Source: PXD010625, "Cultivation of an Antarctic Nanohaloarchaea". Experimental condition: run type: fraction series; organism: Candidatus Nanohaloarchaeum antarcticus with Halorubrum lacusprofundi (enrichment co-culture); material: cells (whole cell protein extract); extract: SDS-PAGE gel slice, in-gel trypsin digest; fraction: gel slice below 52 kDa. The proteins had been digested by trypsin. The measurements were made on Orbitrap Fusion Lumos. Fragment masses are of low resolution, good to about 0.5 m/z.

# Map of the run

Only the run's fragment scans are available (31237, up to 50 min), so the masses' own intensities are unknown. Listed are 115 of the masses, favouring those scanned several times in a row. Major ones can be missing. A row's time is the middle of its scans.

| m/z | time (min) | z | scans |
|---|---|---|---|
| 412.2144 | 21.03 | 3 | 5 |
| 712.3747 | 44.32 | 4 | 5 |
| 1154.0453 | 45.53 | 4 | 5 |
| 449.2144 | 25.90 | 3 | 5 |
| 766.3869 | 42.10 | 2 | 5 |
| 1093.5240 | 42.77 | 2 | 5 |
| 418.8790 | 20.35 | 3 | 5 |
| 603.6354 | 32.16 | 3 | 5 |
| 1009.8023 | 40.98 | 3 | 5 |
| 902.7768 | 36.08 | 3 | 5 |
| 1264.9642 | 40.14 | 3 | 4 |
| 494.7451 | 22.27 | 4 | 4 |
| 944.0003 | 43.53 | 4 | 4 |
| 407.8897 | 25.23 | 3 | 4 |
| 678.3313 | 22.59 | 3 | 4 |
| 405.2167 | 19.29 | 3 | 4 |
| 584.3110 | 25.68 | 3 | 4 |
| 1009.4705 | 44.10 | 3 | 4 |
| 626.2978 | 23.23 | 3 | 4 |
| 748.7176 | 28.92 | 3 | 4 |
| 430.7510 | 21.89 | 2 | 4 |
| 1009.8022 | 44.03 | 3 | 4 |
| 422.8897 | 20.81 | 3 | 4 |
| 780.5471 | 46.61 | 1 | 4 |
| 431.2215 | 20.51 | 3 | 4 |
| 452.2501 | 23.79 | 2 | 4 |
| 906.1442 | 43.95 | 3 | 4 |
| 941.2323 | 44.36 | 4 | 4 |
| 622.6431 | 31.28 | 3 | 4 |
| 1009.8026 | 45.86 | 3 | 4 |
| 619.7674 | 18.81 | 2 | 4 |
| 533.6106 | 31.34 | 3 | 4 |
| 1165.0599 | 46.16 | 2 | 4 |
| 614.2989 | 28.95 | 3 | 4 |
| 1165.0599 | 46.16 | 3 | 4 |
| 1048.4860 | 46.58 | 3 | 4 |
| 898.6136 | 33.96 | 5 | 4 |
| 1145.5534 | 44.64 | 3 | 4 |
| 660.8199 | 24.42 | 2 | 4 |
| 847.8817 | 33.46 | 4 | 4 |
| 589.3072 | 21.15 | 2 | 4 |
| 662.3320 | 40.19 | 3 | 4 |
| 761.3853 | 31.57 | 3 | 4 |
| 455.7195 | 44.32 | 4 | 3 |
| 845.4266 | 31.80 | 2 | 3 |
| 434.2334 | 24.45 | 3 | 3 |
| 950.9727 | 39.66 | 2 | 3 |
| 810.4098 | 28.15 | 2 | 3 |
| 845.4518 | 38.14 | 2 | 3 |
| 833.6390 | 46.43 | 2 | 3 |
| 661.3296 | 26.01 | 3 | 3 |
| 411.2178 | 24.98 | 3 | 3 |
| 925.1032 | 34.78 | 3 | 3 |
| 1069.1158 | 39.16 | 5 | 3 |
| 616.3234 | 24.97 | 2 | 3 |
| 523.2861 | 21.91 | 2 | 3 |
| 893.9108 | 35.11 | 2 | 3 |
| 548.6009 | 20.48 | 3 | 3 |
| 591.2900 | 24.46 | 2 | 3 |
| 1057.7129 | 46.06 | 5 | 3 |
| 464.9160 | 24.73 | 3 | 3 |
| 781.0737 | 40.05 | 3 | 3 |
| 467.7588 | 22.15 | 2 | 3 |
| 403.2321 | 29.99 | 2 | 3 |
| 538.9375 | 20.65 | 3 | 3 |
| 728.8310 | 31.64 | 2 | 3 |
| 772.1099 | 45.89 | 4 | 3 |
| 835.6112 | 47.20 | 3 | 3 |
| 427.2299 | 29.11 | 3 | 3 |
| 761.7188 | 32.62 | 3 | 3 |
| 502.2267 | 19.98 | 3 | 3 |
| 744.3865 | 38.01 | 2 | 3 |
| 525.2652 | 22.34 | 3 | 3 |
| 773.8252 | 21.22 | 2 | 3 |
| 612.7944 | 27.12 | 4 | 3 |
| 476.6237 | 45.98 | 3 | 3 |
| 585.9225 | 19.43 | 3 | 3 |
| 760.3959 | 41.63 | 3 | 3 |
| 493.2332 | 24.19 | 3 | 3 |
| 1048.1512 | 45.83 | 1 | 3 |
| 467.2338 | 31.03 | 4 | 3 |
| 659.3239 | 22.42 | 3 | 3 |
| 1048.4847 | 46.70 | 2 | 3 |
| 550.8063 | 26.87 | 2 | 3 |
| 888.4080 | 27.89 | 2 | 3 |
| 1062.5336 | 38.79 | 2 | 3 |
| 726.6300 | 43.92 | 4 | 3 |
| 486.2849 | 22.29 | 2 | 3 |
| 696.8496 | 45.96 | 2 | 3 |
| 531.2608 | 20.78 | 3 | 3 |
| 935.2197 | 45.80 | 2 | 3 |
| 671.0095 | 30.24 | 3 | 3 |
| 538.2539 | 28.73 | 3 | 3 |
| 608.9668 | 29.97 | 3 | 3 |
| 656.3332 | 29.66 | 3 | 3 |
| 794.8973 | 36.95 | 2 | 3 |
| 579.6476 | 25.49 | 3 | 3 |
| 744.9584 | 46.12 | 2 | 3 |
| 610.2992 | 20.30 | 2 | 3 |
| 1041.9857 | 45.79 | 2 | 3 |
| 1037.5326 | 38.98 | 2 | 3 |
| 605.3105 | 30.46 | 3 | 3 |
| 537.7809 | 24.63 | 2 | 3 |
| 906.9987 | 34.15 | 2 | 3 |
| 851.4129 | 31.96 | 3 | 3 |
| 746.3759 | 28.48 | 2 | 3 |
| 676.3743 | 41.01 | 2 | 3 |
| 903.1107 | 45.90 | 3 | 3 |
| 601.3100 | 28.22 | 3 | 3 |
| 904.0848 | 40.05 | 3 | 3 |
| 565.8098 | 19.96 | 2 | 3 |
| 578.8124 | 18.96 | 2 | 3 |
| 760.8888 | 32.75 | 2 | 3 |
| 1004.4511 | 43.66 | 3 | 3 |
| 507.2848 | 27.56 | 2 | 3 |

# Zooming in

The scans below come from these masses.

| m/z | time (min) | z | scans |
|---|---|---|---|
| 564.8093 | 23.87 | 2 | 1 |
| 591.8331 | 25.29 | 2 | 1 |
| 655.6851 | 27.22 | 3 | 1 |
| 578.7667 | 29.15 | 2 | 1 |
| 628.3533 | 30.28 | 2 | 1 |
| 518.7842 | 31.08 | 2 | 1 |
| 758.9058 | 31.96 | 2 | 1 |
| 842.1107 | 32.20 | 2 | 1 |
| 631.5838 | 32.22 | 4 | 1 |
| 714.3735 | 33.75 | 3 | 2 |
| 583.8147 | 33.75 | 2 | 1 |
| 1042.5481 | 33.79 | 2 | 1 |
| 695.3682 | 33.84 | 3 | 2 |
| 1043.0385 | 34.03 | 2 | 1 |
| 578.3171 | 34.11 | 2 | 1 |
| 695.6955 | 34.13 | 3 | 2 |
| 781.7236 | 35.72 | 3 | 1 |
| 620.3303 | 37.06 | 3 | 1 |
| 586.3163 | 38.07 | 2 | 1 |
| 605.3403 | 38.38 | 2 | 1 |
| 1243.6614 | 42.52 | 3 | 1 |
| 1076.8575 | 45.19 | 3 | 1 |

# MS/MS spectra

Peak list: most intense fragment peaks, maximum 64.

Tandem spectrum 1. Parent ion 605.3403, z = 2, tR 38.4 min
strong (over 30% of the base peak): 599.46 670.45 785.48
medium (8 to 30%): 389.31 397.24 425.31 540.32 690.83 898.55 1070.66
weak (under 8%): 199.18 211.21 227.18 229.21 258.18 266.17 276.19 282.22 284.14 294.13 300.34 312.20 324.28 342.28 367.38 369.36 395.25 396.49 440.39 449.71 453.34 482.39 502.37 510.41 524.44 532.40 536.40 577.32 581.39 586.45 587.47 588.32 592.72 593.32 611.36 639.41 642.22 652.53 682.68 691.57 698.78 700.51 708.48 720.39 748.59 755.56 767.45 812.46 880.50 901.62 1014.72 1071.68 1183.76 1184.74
Fragment matches: {"276.19": "y2 +EK", "389.31": "y3 +I", "502.37": "y4 +I", "599.46": "y5 +P", "670.45": "y6 +A", "785.48": "y7 +D", "898.55": "y8 +L", "199.18": "b2 +[Gln->pyro-Glu]-QS", "312.20": "b3 +L", "425.31": "b4 +L", "540.32": "b5 +D", "611.36": "b6 +A", "708.48": "b7 +P", "258.18": "y2-H2O", "581.39": "y5-H2O", "652.53": "y6-H2O", "767.45": "y7-H2O", "880.50": "y8-H2O", "294.13": "b3-H2O", "593.32": "b6-H2O", "284.14": "a3", "397.24": "a4"}
Interpretation: [Gln->pyro-Glu]-QSLLDAPIIEK (secure)

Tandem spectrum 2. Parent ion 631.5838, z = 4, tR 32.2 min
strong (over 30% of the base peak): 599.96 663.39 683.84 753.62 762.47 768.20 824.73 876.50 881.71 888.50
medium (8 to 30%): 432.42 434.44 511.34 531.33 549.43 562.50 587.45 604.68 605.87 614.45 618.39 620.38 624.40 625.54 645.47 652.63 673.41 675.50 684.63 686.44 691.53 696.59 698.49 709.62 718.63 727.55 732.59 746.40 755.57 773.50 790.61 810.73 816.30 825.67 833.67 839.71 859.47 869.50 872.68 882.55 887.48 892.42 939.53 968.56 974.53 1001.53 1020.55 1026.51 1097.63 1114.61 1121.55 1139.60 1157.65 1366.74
Fragment matches: {"434.44": "y4", "549.43": "y5 +D", "663.39": "y6 +N", "762.47": "y7 +V", "876.50": "y8 +N", "1157.65": "y11 +PAI", "511.34": "b4", "624.40": "b5 +I", "939.53": "b8 +EEG", "1026.51": "b9 +S", "1139.60": "b10 +L", "1366.74": "b12 +KV", "683.84": "b12++", "732.59": "b13++ +P", "768.20": "b14++ +A", "824.73": "b15++ +I", "881.71": "b16++ +N", "859.47": "y8-NH3", "1121.55": "b10-H2O", "872.68": "b16-H2O++", "753.62": "b6 or b21-H2O+++"}
Interpretation: LEHMIEEGSLKVPAINVNDSVTK (secure)

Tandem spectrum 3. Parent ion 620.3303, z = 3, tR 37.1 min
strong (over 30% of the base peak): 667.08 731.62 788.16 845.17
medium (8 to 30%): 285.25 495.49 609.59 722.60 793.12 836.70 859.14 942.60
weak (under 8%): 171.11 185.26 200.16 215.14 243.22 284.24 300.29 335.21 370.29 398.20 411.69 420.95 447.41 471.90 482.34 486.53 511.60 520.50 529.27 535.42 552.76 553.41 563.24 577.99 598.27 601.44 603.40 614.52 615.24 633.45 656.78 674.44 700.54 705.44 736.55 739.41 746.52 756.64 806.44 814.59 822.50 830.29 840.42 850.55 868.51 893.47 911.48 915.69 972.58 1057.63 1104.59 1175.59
Fragment matches: {"495.49": "y9++", "1104.59": "y10 +D", "552.76": "y10++", "609.59": "y11++ +L", "667.08": "y12++ +D", "731.62": "y13++ +E", "788.16": "y14++ +I", "845.17": "y15++ +N", "171.11": "b2 +GI", "285.25": "b3 +N", "398.20": "b4 +I", "722.60": "y13-H2O++"}
Interpretation: GINIEDLDQAVRGGVFR (secure)

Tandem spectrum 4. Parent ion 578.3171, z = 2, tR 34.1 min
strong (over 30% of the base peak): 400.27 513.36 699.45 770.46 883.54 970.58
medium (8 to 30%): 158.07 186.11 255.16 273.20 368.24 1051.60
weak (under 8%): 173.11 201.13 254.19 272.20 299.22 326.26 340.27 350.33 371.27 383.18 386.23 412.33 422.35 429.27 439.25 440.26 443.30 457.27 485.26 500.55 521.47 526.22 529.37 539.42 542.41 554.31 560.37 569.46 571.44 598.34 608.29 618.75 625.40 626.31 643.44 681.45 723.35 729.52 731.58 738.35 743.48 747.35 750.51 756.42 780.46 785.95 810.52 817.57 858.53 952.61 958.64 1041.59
Fragment matches: {"400.27": "y4", "513.36": "y5 +L", "699.45": "y6 +W", "770.46": "y7 +A", "883.54": "y8 +L", "970.58": "y9 +S", "1041.59": "y10 +A", "186.11": "b2 +NA", "273.20": "b3 +S", "386.23": "b4 +L", "457.27": "b5 +A", "643.44": "b6 +W", "756.42": "b7 +L", "681.45": "y6-H2O", "952.61": "y9-H2O", "255.16": "b3-H2O", "368.24": "b4-H2O", "439.25": "b5-H2O", "440.26": "b5-NH3", "625.40": "b6-H2O", "626.31": "b6-NH3", "738.35": "b7-H2O", "429.27": "a5", "158.07": "a2 or y1-NH3"}
Interpretation: NASLAWLPAGR (secure)

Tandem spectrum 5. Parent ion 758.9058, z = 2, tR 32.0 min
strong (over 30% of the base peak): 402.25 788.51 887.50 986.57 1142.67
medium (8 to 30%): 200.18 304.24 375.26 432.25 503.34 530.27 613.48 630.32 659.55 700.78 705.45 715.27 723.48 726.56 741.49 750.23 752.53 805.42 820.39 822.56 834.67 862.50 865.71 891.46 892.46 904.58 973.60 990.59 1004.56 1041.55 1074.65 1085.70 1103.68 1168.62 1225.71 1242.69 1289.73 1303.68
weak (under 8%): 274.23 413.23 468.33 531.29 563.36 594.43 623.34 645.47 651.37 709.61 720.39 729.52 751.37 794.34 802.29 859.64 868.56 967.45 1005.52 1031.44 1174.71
Fragment matches: {"563.36": "y5", "788.51": "y7 +PQ", "887.50": "y8 +V", "986.57": "y9 +V", "1085.70": "y10 +V", "1142.67": "y11 +G", "1289.73": "y12 +M[Oxidation]", "645.47": "y12++", "375.26": "b3 +NIM[Oxidation]", "432.25": "b4 +G", "531.29": "b5 +V", "630.32": "b6 +V", "729.52": "b7 +V", "304.24": "y3-NH3", "613.48": "b6-NH3", "200.18": "a2", "503.34": "a5", "750.23": "precursor-H2O++"}
Interpretation: NIM[Oxidation]GVVVPQIESSK (probable)

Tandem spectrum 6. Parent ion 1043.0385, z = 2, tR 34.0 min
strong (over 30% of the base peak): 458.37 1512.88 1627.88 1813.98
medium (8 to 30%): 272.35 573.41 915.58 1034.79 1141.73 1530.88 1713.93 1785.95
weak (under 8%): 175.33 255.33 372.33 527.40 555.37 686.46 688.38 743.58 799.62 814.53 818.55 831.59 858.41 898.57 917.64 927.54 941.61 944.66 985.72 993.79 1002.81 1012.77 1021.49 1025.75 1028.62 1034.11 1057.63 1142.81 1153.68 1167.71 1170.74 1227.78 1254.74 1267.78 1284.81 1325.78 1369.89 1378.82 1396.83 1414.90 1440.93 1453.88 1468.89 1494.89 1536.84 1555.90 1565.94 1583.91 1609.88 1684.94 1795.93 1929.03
Fragment matches: {"175.33": "y1 +R", "272.35": "y2 +P", "458.37": "y4 +GE", "573.41": "y5 +N[Deamidated]", "688.38": "y6 +D", "858.41": "y8 +GI", "915.58": "y9 +G", "1028.62": "y10 +I", "1141.73": "y11 +L", "1254.74": "y12 +L", "1325.78": "y13 +A", "1396.83": "y14 +A", "1453.88": "y15 +G", "1713.93": "y17 +PY", "372.33": "b4", "831.59": "b9", "944.66": "b10 +L", "1057.63": "b11 +L", "1170.74": "b12 +I", "1227.78": "b13 +G", "1284.81": "b14 +G", "1512.88": "b16 +ID", "1627.88": "b17 +N[Deamidated]", "1684.94": "b18 +G", "1813.98": "b19 +E", "255.33": "y2-NH3", "555.37": "y5-H2O", "1378.82": "y14-H2O", "743.58": "b8-NH3", "814.53": "b9-NH3", "927.54": "b10-NH3", "1153.68": "b12-NH3", "1267.78": "b14-NH3", "1494.89": "b16-H2O", "1609.88": "b17-H2O", "1795.93": "b19-H2O", "1369.89": "a15", "1785.95": "a19", "1034.11": "precursor-H2O++"}
Interpretation: GGTRPYGAALLIGGIDN[Deamidated]GEPR (secure)

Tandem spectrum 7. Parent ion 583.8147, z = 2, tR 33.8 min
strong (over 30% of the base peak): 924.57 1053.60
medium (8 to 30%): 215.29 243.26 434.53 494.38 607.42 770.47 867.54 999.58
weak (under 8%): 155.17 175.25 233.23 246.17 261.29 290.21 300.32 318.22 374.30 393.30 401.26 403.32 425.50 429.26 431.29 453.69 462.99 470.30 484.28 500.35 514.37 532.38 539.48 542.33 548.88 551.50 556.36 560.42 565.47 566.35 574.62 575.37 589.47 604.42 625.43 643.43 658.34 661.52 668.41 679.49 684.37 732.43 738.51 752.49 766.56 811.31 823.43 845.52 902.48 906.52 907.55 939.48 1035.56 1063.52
Fragment matches: {"393.30": "y3 +FAR", "494.38": "y4 +T", "607.42": "y5 +L", "770.47": "y6 +Y", "867.54": "y7 +P", "434.53": "y7++", "924.57": "y8 +G", "462.99": "y8++", "1053.60": "y9 +E", "243.26": "b2 +IE", "300.32": "b3 +G", "907.55": "y8-NH3", "1035.56": "y9-H2O", "215.29": "a2", "532.38": "a5"}
Interpretation: IEGPYLTFAR (secure)

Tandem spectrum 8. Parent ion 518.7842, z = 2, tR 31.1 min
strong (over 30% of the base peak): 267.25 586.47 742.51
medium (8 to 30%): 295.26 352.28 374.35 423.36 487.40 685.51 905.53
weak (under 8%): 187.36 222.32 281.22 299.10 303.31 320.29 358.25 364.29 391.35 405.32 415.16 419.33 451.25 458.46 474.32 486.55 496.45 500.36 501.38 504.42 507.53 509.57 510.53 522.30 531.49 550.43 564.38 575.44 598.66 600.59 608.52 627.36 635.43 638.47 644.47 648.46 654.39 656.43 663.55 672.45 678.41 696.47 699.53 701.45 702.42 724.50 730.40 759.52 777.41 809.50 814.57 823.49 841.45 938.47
Fragment matches: {"303.31": "y3 +AGR", "374.35": "y4 +A", "487.40": "y5 +L", "586.47": "y6 +V", "685.51": "y7 +V", "742.51": "y8 +G", "905.53": "y9 +Y", "295.26": "b2 +MY", "352.28": "b3 +G", "451.25": "b4 +V", "550.43": "b5 +V", "663.55": "b6 +L", "267.25": "a2", "423.36": "a4"}
Interpretation: MYGVVLAAGR (secure)

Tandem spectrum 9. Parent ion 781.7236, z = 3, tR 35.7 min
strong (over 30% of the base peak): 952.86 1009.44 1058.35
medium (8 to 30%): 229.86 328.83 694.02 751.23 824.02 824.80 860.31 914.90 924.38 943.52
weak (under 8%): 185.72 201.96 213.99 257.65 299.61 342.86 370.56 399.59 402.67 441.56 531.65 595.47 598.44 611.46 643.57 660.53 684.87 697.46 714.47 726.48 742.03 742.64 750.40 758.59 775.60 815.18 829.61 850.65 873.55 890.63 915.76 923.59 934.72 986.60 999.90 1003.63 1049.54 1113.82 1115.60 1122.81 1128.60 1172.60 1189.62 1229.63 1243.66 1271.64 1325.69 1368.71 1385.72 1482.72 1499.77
Fragment matches: {"201.96": "y3++ +RAR", "660.53": "y5 +EE", "775.60": "y6 +D", "1003.63": "y8 +LD", "1189.62": "y10 +GE", "1385.72": "y12 +PV", "750.40": "y13++ +N", "824.02": "y14++ +F", "923.59": "y16++ +QA", "1058.35": "y19++ +VLG", "1122.81": "y20++ +E", "758.59": "y6-NH3", "986.60": "y8-NH3", "1172.60": "y10-NH3", "1368.71": "y12-NH3", "1113.82": "y20-H2O++", "914.90": "y16-H2O++ or y16-NH3++"}
Interpretation: VEVLGQAFNPVGELDDEERAR (secure)

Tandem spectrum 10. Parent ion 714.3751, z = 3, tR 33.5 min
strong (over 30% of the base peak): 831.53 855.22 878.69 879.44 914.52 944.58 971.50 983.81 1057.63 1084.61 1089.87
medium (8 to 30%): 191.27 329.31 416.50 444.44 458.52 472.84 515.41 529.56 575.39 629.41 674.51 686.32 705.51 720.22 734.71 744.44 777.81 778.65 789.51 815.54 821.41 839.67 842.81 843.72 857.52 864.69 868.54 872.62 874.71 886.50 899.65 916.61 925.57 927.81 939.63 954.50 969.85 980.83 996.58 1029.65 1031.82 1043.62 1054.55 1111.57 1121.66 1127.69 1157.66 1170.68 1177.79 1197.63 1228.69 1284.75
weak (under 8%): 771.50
Fragment matches: {"515.41": "y4", "629.41": "y5 +N", "744.44": "y6 +D", "857.52": "y7 +I", "914.52": "y8 +G", "971.50": "y9 +G", "1084.61": "y10 +I", "1197.63": "y11 +L", "831.53": "b9", "416.50": "b9++", "944.58": "b10 +L", "472.84": "b10++", "1057.63": "b11 +L", "529.56": "b11++", "1170.68": "b12 +I", "1284.75": "b14 +GG", "842.81": "b18++", "983.81": "b20++ +E[Carbamidomethyl]P"}
Interpretation: GGTRPYGAALLIGGIDNGE[Carbamidomethyl]PR (uncertain)

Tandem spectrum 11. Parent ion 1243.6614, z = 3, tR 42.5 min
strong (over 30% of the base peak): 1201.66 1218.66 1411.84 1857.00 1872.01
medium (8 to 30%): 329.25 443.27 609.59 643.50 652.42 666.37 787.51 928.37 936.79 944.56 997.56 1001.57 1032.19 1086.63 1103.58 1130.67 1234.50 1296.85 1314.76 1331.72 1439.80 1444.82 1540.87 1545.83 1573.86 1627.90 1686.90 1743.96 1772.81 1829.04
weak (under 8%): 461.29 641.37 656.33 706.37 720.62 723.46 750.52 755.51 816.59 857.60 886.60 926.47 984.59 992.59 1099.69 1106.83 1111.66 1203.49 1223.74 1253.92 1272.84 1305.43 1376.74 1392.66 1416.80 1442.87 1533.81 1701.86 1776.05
Fragment matches: {"643.50": "y6", "857.60": "y8 +TI", "944.56": "y9 +S", "1001.57": "y10 +G", "1130.67": "y11 +E", "1201.66": "y12 +A", "1314.76": "y13 +I", "1411.84": "y14 +P", "706.37": "y14++", "1540.87": "y15 +E", "1627.90": "y16 +S", "1872.01": "y18 +PF", "936.79": "y18++", "1829.04": "y35++", "1103.58": "b11", "1218.66": "b12 +D", "1331.72": "b13 +I", "666.37": "b13++", "1444.82": "b14 +I", "1573.86": "b15 +E", "787.51": "b15++", "1686.90": "b16 +L", "1743.96": "b17 +G", "1857.00": "b18 +L", "1392.66": "b27++", "1296.85": "y13-H2O", "1416.80": "a14", "1545.83": "a15"}
Interpretation: AYVEALDRGGADIIELGLPFSEPIAEGSTIQGALVR via the M+1 peak (secure)

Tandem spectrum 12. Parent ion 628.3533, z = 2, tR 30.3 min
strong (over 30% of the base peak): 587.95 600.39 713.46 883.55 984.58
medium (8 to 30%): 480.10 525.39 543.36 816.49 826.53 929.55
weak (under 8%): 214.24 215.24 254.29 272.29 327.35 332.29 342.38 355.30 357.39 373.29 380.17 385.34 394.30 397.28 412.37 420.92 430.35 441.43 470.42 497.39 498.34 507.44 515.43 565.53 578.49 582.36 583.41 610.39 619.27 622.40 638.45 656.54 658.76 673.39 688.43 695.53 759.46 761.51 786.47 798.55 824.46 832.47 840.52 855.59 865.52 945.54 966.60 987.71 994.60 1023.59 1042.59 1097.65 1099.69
Fragment matches: {"332.29": "y4", "600.39": "y7 +GPN", "713.46": "y8 +I", "826.53": "y9 +L", "883.55": "y10 +G", "984.58": "y11 +T", "1097.65": "y12 +I", "272.29": "b3 +GTI", "373.29": "b4 +T", "430.35": "b5 +G", "656.54": "b7 +LI", "582.36": "y7-H2O", "865.52": "y10-H2O", "966.60": "y11-H2O", "254.29": "b3-H2O", "355.30": "b4-H2O", "525.39": "b6-H2O", "638.45": "b7-H2O", "515.43": "a6", "543.36": "y6 or b6"}
Interpretation: GTITGLIGPNGAGK (secure)

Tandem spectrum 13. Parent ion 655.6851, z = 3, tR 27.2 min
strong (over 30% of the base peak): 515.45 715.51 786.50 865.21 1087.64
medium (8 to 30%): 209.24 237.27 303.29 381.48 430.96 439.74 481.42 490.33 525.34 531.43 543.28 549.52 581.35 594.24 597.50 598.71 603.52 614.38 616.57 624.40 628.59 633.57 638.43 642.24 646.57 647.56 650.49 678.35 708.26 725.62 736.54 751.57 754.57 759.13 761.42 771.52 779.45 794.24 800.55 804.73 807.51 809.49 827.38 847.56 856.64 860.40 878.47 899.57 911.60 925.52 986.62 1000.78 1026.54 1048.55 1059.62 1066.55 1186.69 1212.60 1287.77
Fragment matches: {"303.29": "y2 +KR", "515.45": "y4 +PD", "614.38": "y5 +V", "715.51": "y6 +T", "786.50": "y7 +A", "899.57": "y8 +I", "986.62": "y9 +S", "1087.64": "y10 +T", "1186.69": "y11 +V", "594.24": "y11++", "1287.77": "y12 +T", "759.13": "y14++ +TQ", "865.21": "y16++ +PD", "237.27": "b2 +HV", "678.35": "b6", "779.45": "b7 +T", "878.47": "b8 +V", "439.74": "b8++", "490.33": "b9++ +T", "1066.55": "b10 +S", "761.42": "b7-H2O", "481.42": "b9-H2O++", "1048.55": "b10-H2O", "581.35": "b11-H2O++", "209.24": "a2"}
Interpretation: HVPDTQTVTSIATVPDKR (secure)

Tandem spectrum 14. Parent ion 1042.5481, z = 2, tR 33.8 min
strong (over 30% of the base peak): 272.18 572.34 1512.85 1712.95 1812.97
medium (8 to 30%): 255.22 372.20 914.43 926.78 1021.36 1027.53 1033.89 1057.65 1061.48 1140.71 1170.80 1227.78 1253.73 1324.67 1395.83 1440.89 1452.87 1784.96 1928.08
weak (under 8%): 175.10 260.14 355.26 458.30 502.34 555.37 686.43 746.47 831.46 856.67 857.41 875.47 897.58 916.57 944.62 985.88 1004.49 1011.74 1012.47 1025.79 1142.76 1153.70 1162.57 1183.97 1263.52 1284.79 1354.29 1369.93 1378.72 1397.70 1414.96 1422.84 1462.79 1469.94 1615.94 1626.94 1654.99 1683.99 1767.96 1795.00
Compared with scan 6, the neutral mass is about 0.98 Da lighter. The peaks in common include scan 6's b11, b12, b13, b14, b16, y1, y2 and y4.
Fragment matches: {"175.10": "y1 +R", "272.18": "y2 +P", "458.30": "y4 +GE", "572.34": "y5 +N", "857.41": "y8 +GID", "914.43": "y9 +G", "1027.53": "y10 +I", "1140.71": "y11 +L", "1253.73": "y12 +L", "1324.67": "y13 +A", "1395.83": "y14 +A", "1452.87": "y15 +G", "1615.94": "y16 +Y", "1712.95": "y17 +P", "372.20": "b4", "831.46": "b9", "944.62": "b10 +L", "1057.65": "b11 +L", "1170.80": "b12 +I", "1227.78": "b13 +G", "1284.79": "b14 +G", "1397.70": "b15 +I", "1512.85": "b16 +D", "1626.94": "b17 +N", "1683.99": "b18 +G", "1812.97": "b19 +E", "255.22": "y2-NH3", "555.37": "y5-NH3", "897.58": "y9-NH3", "1378.72": "y14-NH3", "355.26": "b4-NH3", "1153.70": "b12-NH3", "1795.00": "b19-H2O", "916.57": "a10", "1142.76": "a12", "1369.93": "a15", "1784.96": "a19", "1033.89": "precursor-H2O++"}
Interpretation: GGTRPYGAALLIGGIDNGEPR (secure)

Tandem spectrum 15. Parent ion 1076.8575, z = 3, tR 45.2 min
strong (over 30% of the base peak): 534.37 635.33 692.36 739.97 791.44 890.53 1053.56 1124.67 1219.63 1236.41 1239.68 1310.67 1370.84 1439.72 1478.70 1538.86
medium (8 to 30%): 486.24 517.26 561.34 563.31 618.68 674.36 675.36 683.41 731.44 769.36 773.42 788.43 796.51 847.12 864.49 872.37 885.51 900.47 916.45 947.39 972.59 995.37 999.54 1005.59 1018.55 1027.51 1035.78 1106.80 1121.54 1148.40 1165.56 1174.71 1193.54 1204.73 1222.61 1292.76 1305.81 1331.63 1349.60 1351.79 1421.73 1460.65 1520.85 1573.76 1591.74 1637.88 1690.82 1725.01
Fragment matches: {"534.37": "y4", "635.33": "y5 +T", "692.36": "y6 +G", "791.44": "y7 +V", "890.53": "y8 +V", "1053.56": "y9 +Y", "1124.67": "y10 +A", "1239.68": "y11 +D", "1310.67": "y12 +A", "1439.72": "y13 +E", "1538.86": "y14 +V", "1637.88": "y15 +V", "563.31": "b5", "864.49": "b8 +EGD", "1165.56": "b11 +TAE", "1236.41": "b12 +A", "1349.60": "b13 +L", "1478.70": "b14 +E", "739.97": "b14++", "1591.74": "b15 +L", "796.51": "b15++", "1690.82": "b16 +V", "995.37": "b19++ +VEA", "1219.63": "b23++", "517.26": "y4-NH3", "773.42": "y7-H2O", "1222.61": "y11-NH3", "1292.76": "y12-H2O", "1421.73": "y13-H2O", "947.39": "b9-H2O", "1148.40": "b11-NH3", "1331.63": "b13-H2O", "1460.65": "b14-H2O", "1573.76": "b15-H2O", "674.36": "y6-H2O or b6-H2O", "1520.85": "y28-H2O++ or y14-H2O"}
Interpretation: GIDNYEGDTAEALELVVEADAYVVGTPVYR (secure)

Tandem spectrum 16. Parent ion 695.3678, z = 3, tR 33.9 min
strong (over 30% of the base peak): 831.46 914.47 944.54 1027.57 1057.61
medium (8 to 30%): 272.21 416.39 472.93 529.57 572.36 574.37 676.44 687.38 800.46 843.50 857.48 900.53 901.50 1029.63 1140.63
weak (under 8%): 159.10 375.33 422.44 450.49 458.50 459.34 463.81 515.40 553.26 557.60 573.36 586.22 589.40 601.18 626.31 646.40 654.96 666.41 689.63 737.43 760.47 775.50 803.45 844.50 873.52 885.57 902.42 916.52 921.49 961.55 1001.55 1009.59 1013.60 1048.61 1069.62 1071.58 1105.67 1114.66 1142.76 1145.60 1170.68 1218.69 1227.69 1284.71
The same neutral mass as scan 14, at another charge and at about the same time. The peaks in common include that scan's b13, b14, y2, y5, y8, y9, y10 and y11.
Fragment matches: {"272.21": "y2 +PR", "572.36": "y5 +NGE", "687.38": "y6 +D", "800.46": "y7 +I", "857.48": "y8 +G", "914.47": "y9 +G", "1027.57": "y10 +I", "1140.63": "y11 +L", "676.44": "y20+++", "760.47": "b8", "831.46": "b9 +A", "416.39": "b9++", "944.54": "b10 +L", "472.93": "b10++", "1057.61": "b11 +L", "529.57": "b11++", "1170.68": "b12 +I", "1227.69": "b13 +G", "1284.71": "b14 +G", "1009.59": "y10-H2O", "463.81": "b10-H2O++", "803.45": "a9", "1029.63": "a11", "573.36": "y5 iso1"}
Interpretation: GGTRPYGAALLIGGIDNGEPR (secure)

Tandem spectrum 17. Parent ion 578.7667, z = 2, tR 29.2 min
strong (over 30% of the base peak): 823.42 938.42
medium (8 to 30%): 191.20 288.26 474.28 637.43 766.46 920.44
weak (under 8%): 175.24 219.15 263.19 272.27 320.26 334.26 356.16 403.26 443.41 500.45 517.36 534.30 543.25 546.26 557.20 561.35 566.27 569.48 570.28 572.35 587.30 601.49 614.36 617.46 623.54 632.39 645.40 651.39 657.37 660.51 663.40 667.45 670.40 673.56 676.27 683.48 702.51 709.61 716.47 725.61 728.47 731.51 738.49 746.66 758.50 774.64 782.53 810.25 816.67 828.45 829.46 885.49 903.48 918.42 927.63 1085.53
Fragment matches: {"175.24": "y1 +R", "288.26": "y2 +L", "403.26": "y3 +D", "474.28": "y4 +A", "637.43": "y5 +Y", "766.46": "y6 +E", "823.42": "y7 +G", "938.42": "y8 +D", "1085.53": "y9 +F", "543.25": "y9++", "219.15": "b2 +AF", "334.26": "b3 +D", "920.44": "y8-H2O", "191.20": "a2"}
Interpretation: AFDGEYADLR (secure)

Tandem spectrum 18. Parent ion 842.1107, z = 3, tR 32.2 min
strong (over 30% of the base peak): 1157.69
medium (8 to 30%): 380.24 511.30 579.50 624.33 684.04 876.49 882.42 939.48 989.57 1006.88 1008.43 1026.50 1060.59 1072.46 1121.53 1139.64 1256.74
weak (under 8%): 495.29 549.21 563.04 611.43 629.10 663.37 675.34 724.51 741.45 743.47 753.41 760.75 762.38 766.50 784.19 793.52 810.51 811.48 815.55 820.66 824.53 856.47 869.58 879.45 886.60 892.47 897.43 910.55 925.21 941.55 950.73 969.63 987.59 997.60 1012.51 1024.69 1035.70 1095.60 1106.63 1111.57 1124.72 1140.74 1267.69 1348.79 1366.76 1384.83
Fragment matches: {"663.37": "y6", "762.38": "y7 +V", "876.49": "y8 +N", "989.57": "y9 +I", "495.29": "y9++", "1060.59": "y10 +A", "1157.69": "y11 +P", "579.50": "y11++", "1256.74": "y12 +V", "629.10": "y12++", "1384.83": "y13 +K", "950.73": "y18++", "1006.88": "y19++ +I", "1072.46": "y20++ +M", "380.24": "b3 +LEH", "511.30": "b4 +M", "624.33": "b5 +I", "753.41": "b6 +E", "882.42": "b7 +E", "939.48": "b8 +G", "1026.50": "b9 +S", "1267.69": "b11 +LK", "1366.76": "b12 +V", "824.53": "b15++ +PAI", "1008.43": "b9-H2O", "1121.53": "b10-H2O", "1111.57": "a10", "684.04": "b12++ or y13-H2O++", "1139.64": "b10 or y11-H2O"}
Interpretation: LEHMIEEGSLKVPAINVNDSVTK via the M+1 peak (secure)

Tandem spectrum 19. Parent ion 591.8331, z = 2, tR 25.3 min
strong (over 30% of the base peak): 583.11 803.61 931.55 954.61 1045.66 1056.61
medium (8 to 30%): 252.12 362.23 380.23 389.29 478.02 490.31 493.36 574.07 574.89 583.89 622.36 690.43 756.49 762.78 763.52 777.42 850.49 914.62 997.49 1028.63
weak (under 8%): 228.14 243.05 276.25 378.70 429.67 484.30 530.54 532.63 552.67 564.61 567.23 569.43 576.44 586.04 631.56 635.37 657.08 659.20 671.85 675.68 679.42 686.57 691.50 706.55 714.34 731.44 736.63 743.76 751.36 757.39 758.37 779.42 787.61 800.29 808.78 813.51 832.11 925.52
Fragment matches: {"276.25": "y2 +TR", "389.29": "y3 +I", "490.31": "y4 +T", "690.43": "y6 +VT", "803.61": "y7 +L", "931.55": "y8 +Q", "1045.66": "y9 +N", "252.12": "b2 +HN", "380.23": "b3 +Q", "493.36": "b4 +L", "914.62": "y8-NH3", "1028.63": "y9-NH3", "362.23": "b3-H2O", "777.42": "b7-NH3", "583.11": "precursor-H2O++", "691.50": "y6 iso1"}
Interpretation: HNQLVTTITR (secure)

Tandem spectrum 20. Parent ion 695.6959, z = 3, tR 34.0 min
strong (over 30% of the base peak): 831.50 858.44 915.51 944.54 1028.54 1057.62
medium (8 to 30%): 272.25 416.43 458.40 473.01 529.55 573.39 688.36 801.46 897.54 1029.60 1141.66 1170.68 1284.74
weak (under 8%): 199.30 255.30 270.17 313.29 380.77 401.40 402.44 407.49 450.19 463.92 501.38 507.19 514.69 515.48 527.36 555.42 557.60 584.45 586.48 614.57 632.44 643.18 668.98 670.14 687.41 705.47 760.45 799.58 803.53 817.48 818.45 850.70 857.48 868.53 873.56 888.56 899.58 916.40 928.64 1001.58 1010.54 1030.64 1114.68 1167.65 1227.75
The same neutral mass as scan 6, in a different charge state and at about the same time. Recurring here: that scan's y2, y4, y5, y6, y8, y9, y10 and y11.
Fragment matches: {"272.25": "y2 +PR", "458.40": "y4 +GE", "573.39": "y5 +N[Deamidated]", "688.36": "y6 +D", "801.46": "y7 +I", "858.44": "y8 +G", "915.51": "y9 +G", "1028.54": "y10 +I", "1141.66": "y11 +L", "857.48": "y17++", "760.45": "b8", "380.77": "b8++", "831.50": "b9 +A", "416.43": "b9++", "944.54": "b10 +L", "473.01": "b10++", "1057.62": "b11 +L", "529.55": "b11++", "1170.68": "b12 +I", "1227.75": "b13 +G", "614.57": "b13++", "1284.74": "b14 +G", "897.54": "y9-H2O", "1010.54": "y10-H2O", "463.92": "b10-H2O++", "803.53": "a9", "916.40": "y9 iso1", "1029.60": "y10 iso1"}
Interpretation: GGTRPYGAALLIGGIDN[Deamidated]GEPR (probable)

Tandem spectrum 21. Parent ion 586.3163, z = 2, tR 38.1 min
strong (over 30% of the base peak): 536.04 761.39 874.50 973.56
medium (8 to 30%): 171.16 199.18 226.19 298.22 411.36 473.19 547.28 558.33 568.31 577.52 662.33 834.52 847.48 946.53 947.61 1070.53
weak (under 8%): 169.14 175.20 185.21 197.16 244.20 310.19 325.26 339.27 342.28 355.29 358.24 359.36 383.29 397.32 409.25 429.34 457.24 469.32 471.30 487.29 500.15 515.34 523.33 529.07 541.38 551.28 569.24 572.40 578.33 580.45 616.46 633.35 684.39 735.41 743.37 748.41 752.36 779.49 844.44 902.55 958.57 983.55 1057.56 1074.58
Fragment matches: {"175.20": "y1 +R", "547.28": "y3 +WW", "662.33": "y4 +D", "761.39": "y5 +V", "874.50": "y6 +I", "973.56": "y7 +V", "487.29": "y7++", "1070.53": "y8 +P", "536.04": "y8++", "199.18": "b2 +TP", "298.22": "b3 +V", "411.36": "b4 +I", "743.37": "y5-H2O", "171.16": "a2", "383.29": "a4", "577.52": "precursor-H2O++"}
Interpretation: TPVIVDWWR (secure)

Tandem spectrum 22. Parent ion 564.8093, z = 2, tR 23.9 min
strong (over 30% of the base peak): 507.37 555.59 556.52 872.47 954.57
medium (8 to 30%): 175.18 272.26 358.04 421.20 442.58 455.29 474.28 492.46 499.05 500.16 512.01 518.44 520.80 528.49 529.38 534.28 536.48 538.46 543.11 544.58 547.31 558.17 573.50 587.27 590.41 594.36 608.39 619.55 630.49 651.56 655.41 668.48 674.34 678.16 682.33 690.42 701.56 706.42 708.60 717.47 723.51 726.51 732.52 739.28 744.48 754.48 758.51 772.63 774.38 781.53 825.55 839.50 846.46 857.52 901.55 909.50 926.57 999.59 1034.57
Fragment matches: {"175.18": "y1 +R", "474.28": "y4 +VAE", "573.50": "y5 +V", "630.49": "y6 +G", "744.48": "y7 +N", "857.52": "y8 +L", "507.37": "y9++ +R", "272.26": "b2 +DR", "655.41": "b6", "754.48": "b7 +V", "825.55": "b8 +A", "954.57": "b9 +E", "839.50": "y8-H2O", "726.51": "a7 or y7-H2O", "555.59": "precursor-H2O++"}
Interpretation: DRLNGVVAER (secure)

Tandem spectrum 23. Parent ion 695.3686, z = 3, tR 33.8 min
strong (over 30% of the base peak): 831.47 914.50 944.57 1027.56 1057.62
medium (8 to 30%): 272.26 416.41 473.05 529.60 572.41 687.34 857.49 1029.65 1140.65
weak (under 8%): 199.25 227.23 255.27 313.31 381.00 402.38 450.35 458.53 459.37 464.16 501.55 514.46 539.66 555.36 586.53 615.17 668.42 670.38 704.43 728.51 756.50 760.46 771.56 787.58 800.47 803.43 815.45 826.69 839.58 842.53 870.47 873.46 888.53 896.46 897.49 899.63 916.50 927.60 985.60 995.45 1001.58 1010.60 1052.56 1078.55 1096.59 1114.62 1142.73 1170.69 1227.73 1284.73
The same neutral mass as scan 14, at another charge and at about the same time. The peaks in common include that scan's b13, b14, y2, y5, y8, y9, y10 and y11.
Fragment matches: {"272.26": "y2 +PR", "572.41": "y5 +NGE", "687.34": "y6 +D", "800.47": "y7 +I", "857.49": "y8 +G", "914.50": "y9 +G", "1027.56": "y10 +I", "514.46": "y10++", "1140.65": "y11 +L", "985.60": "y19++", "760.46": "b8", "381.00": "b8++", "831.47": "b9 +A", "416.41": "b9++", "944.57": "b10 +L", "473.05": "b10++", "1057.62": "b11 +L", "529.60": "b11++", "1170.69": "b12 +I", "1227.73": "b13 +G", "1284.73": "b14 +G", "842.53": "b18++", "670.38": "y6-NH3", "897.49": "y9-NH3", "803.43": "a9", "1029.65": "a11"}
Interpretation: GGTRPYGAALLIGGIDNGEPR (secure)

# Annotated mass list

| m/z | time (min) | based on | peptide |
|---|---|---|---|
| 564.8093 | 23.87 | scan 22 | DRLNGVVAER |
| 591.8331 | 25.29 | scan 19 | HNQLVTTITR |
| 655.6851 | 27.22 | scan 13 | HVPDTQTVTSIATVPDKR |
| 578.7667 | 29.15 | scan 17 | AFDGEYADLR |
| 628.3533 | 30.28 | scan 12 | GTITGLIGPNGAGK |
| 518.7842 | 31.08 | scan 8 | MYGVVLAAGR |
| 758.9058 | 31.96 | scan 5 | NIM[Oxidation]GVVVPQIESSK |
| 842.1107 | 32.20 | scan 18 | LEHMIEEGSLKVPAINVNDSVTK via the M+1 peak |
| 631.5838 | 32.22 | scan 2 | LEHMIEEGSLKVPAINVNDSVTK |
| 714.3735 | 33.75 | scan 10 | GGTRPYGAALLIGGIDNGE[Carbamidomethyl]PR (only a guess) |
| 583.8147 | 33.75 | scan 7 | IEGPYLTFAR |
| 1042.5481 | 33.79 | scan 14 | GGTRPYGAALLIGGIDNGEPR |
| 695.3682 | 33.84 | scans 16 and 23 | GGTRPYGAALLIGGIDNGEPR |
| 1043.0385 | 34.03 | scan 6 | GGTRPYGAALLIGGIDN[Deamidated]GEPR |
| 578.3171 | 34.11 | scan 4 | NASLAWLPAGR |
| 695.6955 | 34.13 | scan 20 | GGTRPYGAALLIGGIDN[Deamidated]GEPR |
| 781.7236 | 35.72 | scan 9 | VEVLGQAFNPVGELDDEERAR |
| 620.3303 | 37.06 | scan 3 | GINIEDLDQAVRGGVFR |
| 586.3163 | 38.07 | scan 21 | TPVIVDWWR |
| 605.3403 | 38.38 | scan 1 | [Gln->pyro-Glu]-QSLLDAPIIEK |
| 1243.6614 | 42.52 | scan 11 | AYVEALDRGGADIIELGLPFSEPIAEGSTIQGALVR via the M+1 peak |
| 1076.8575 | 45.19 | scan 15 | GIDNYEGDTAEALELVVEADAYVVGTPVYR |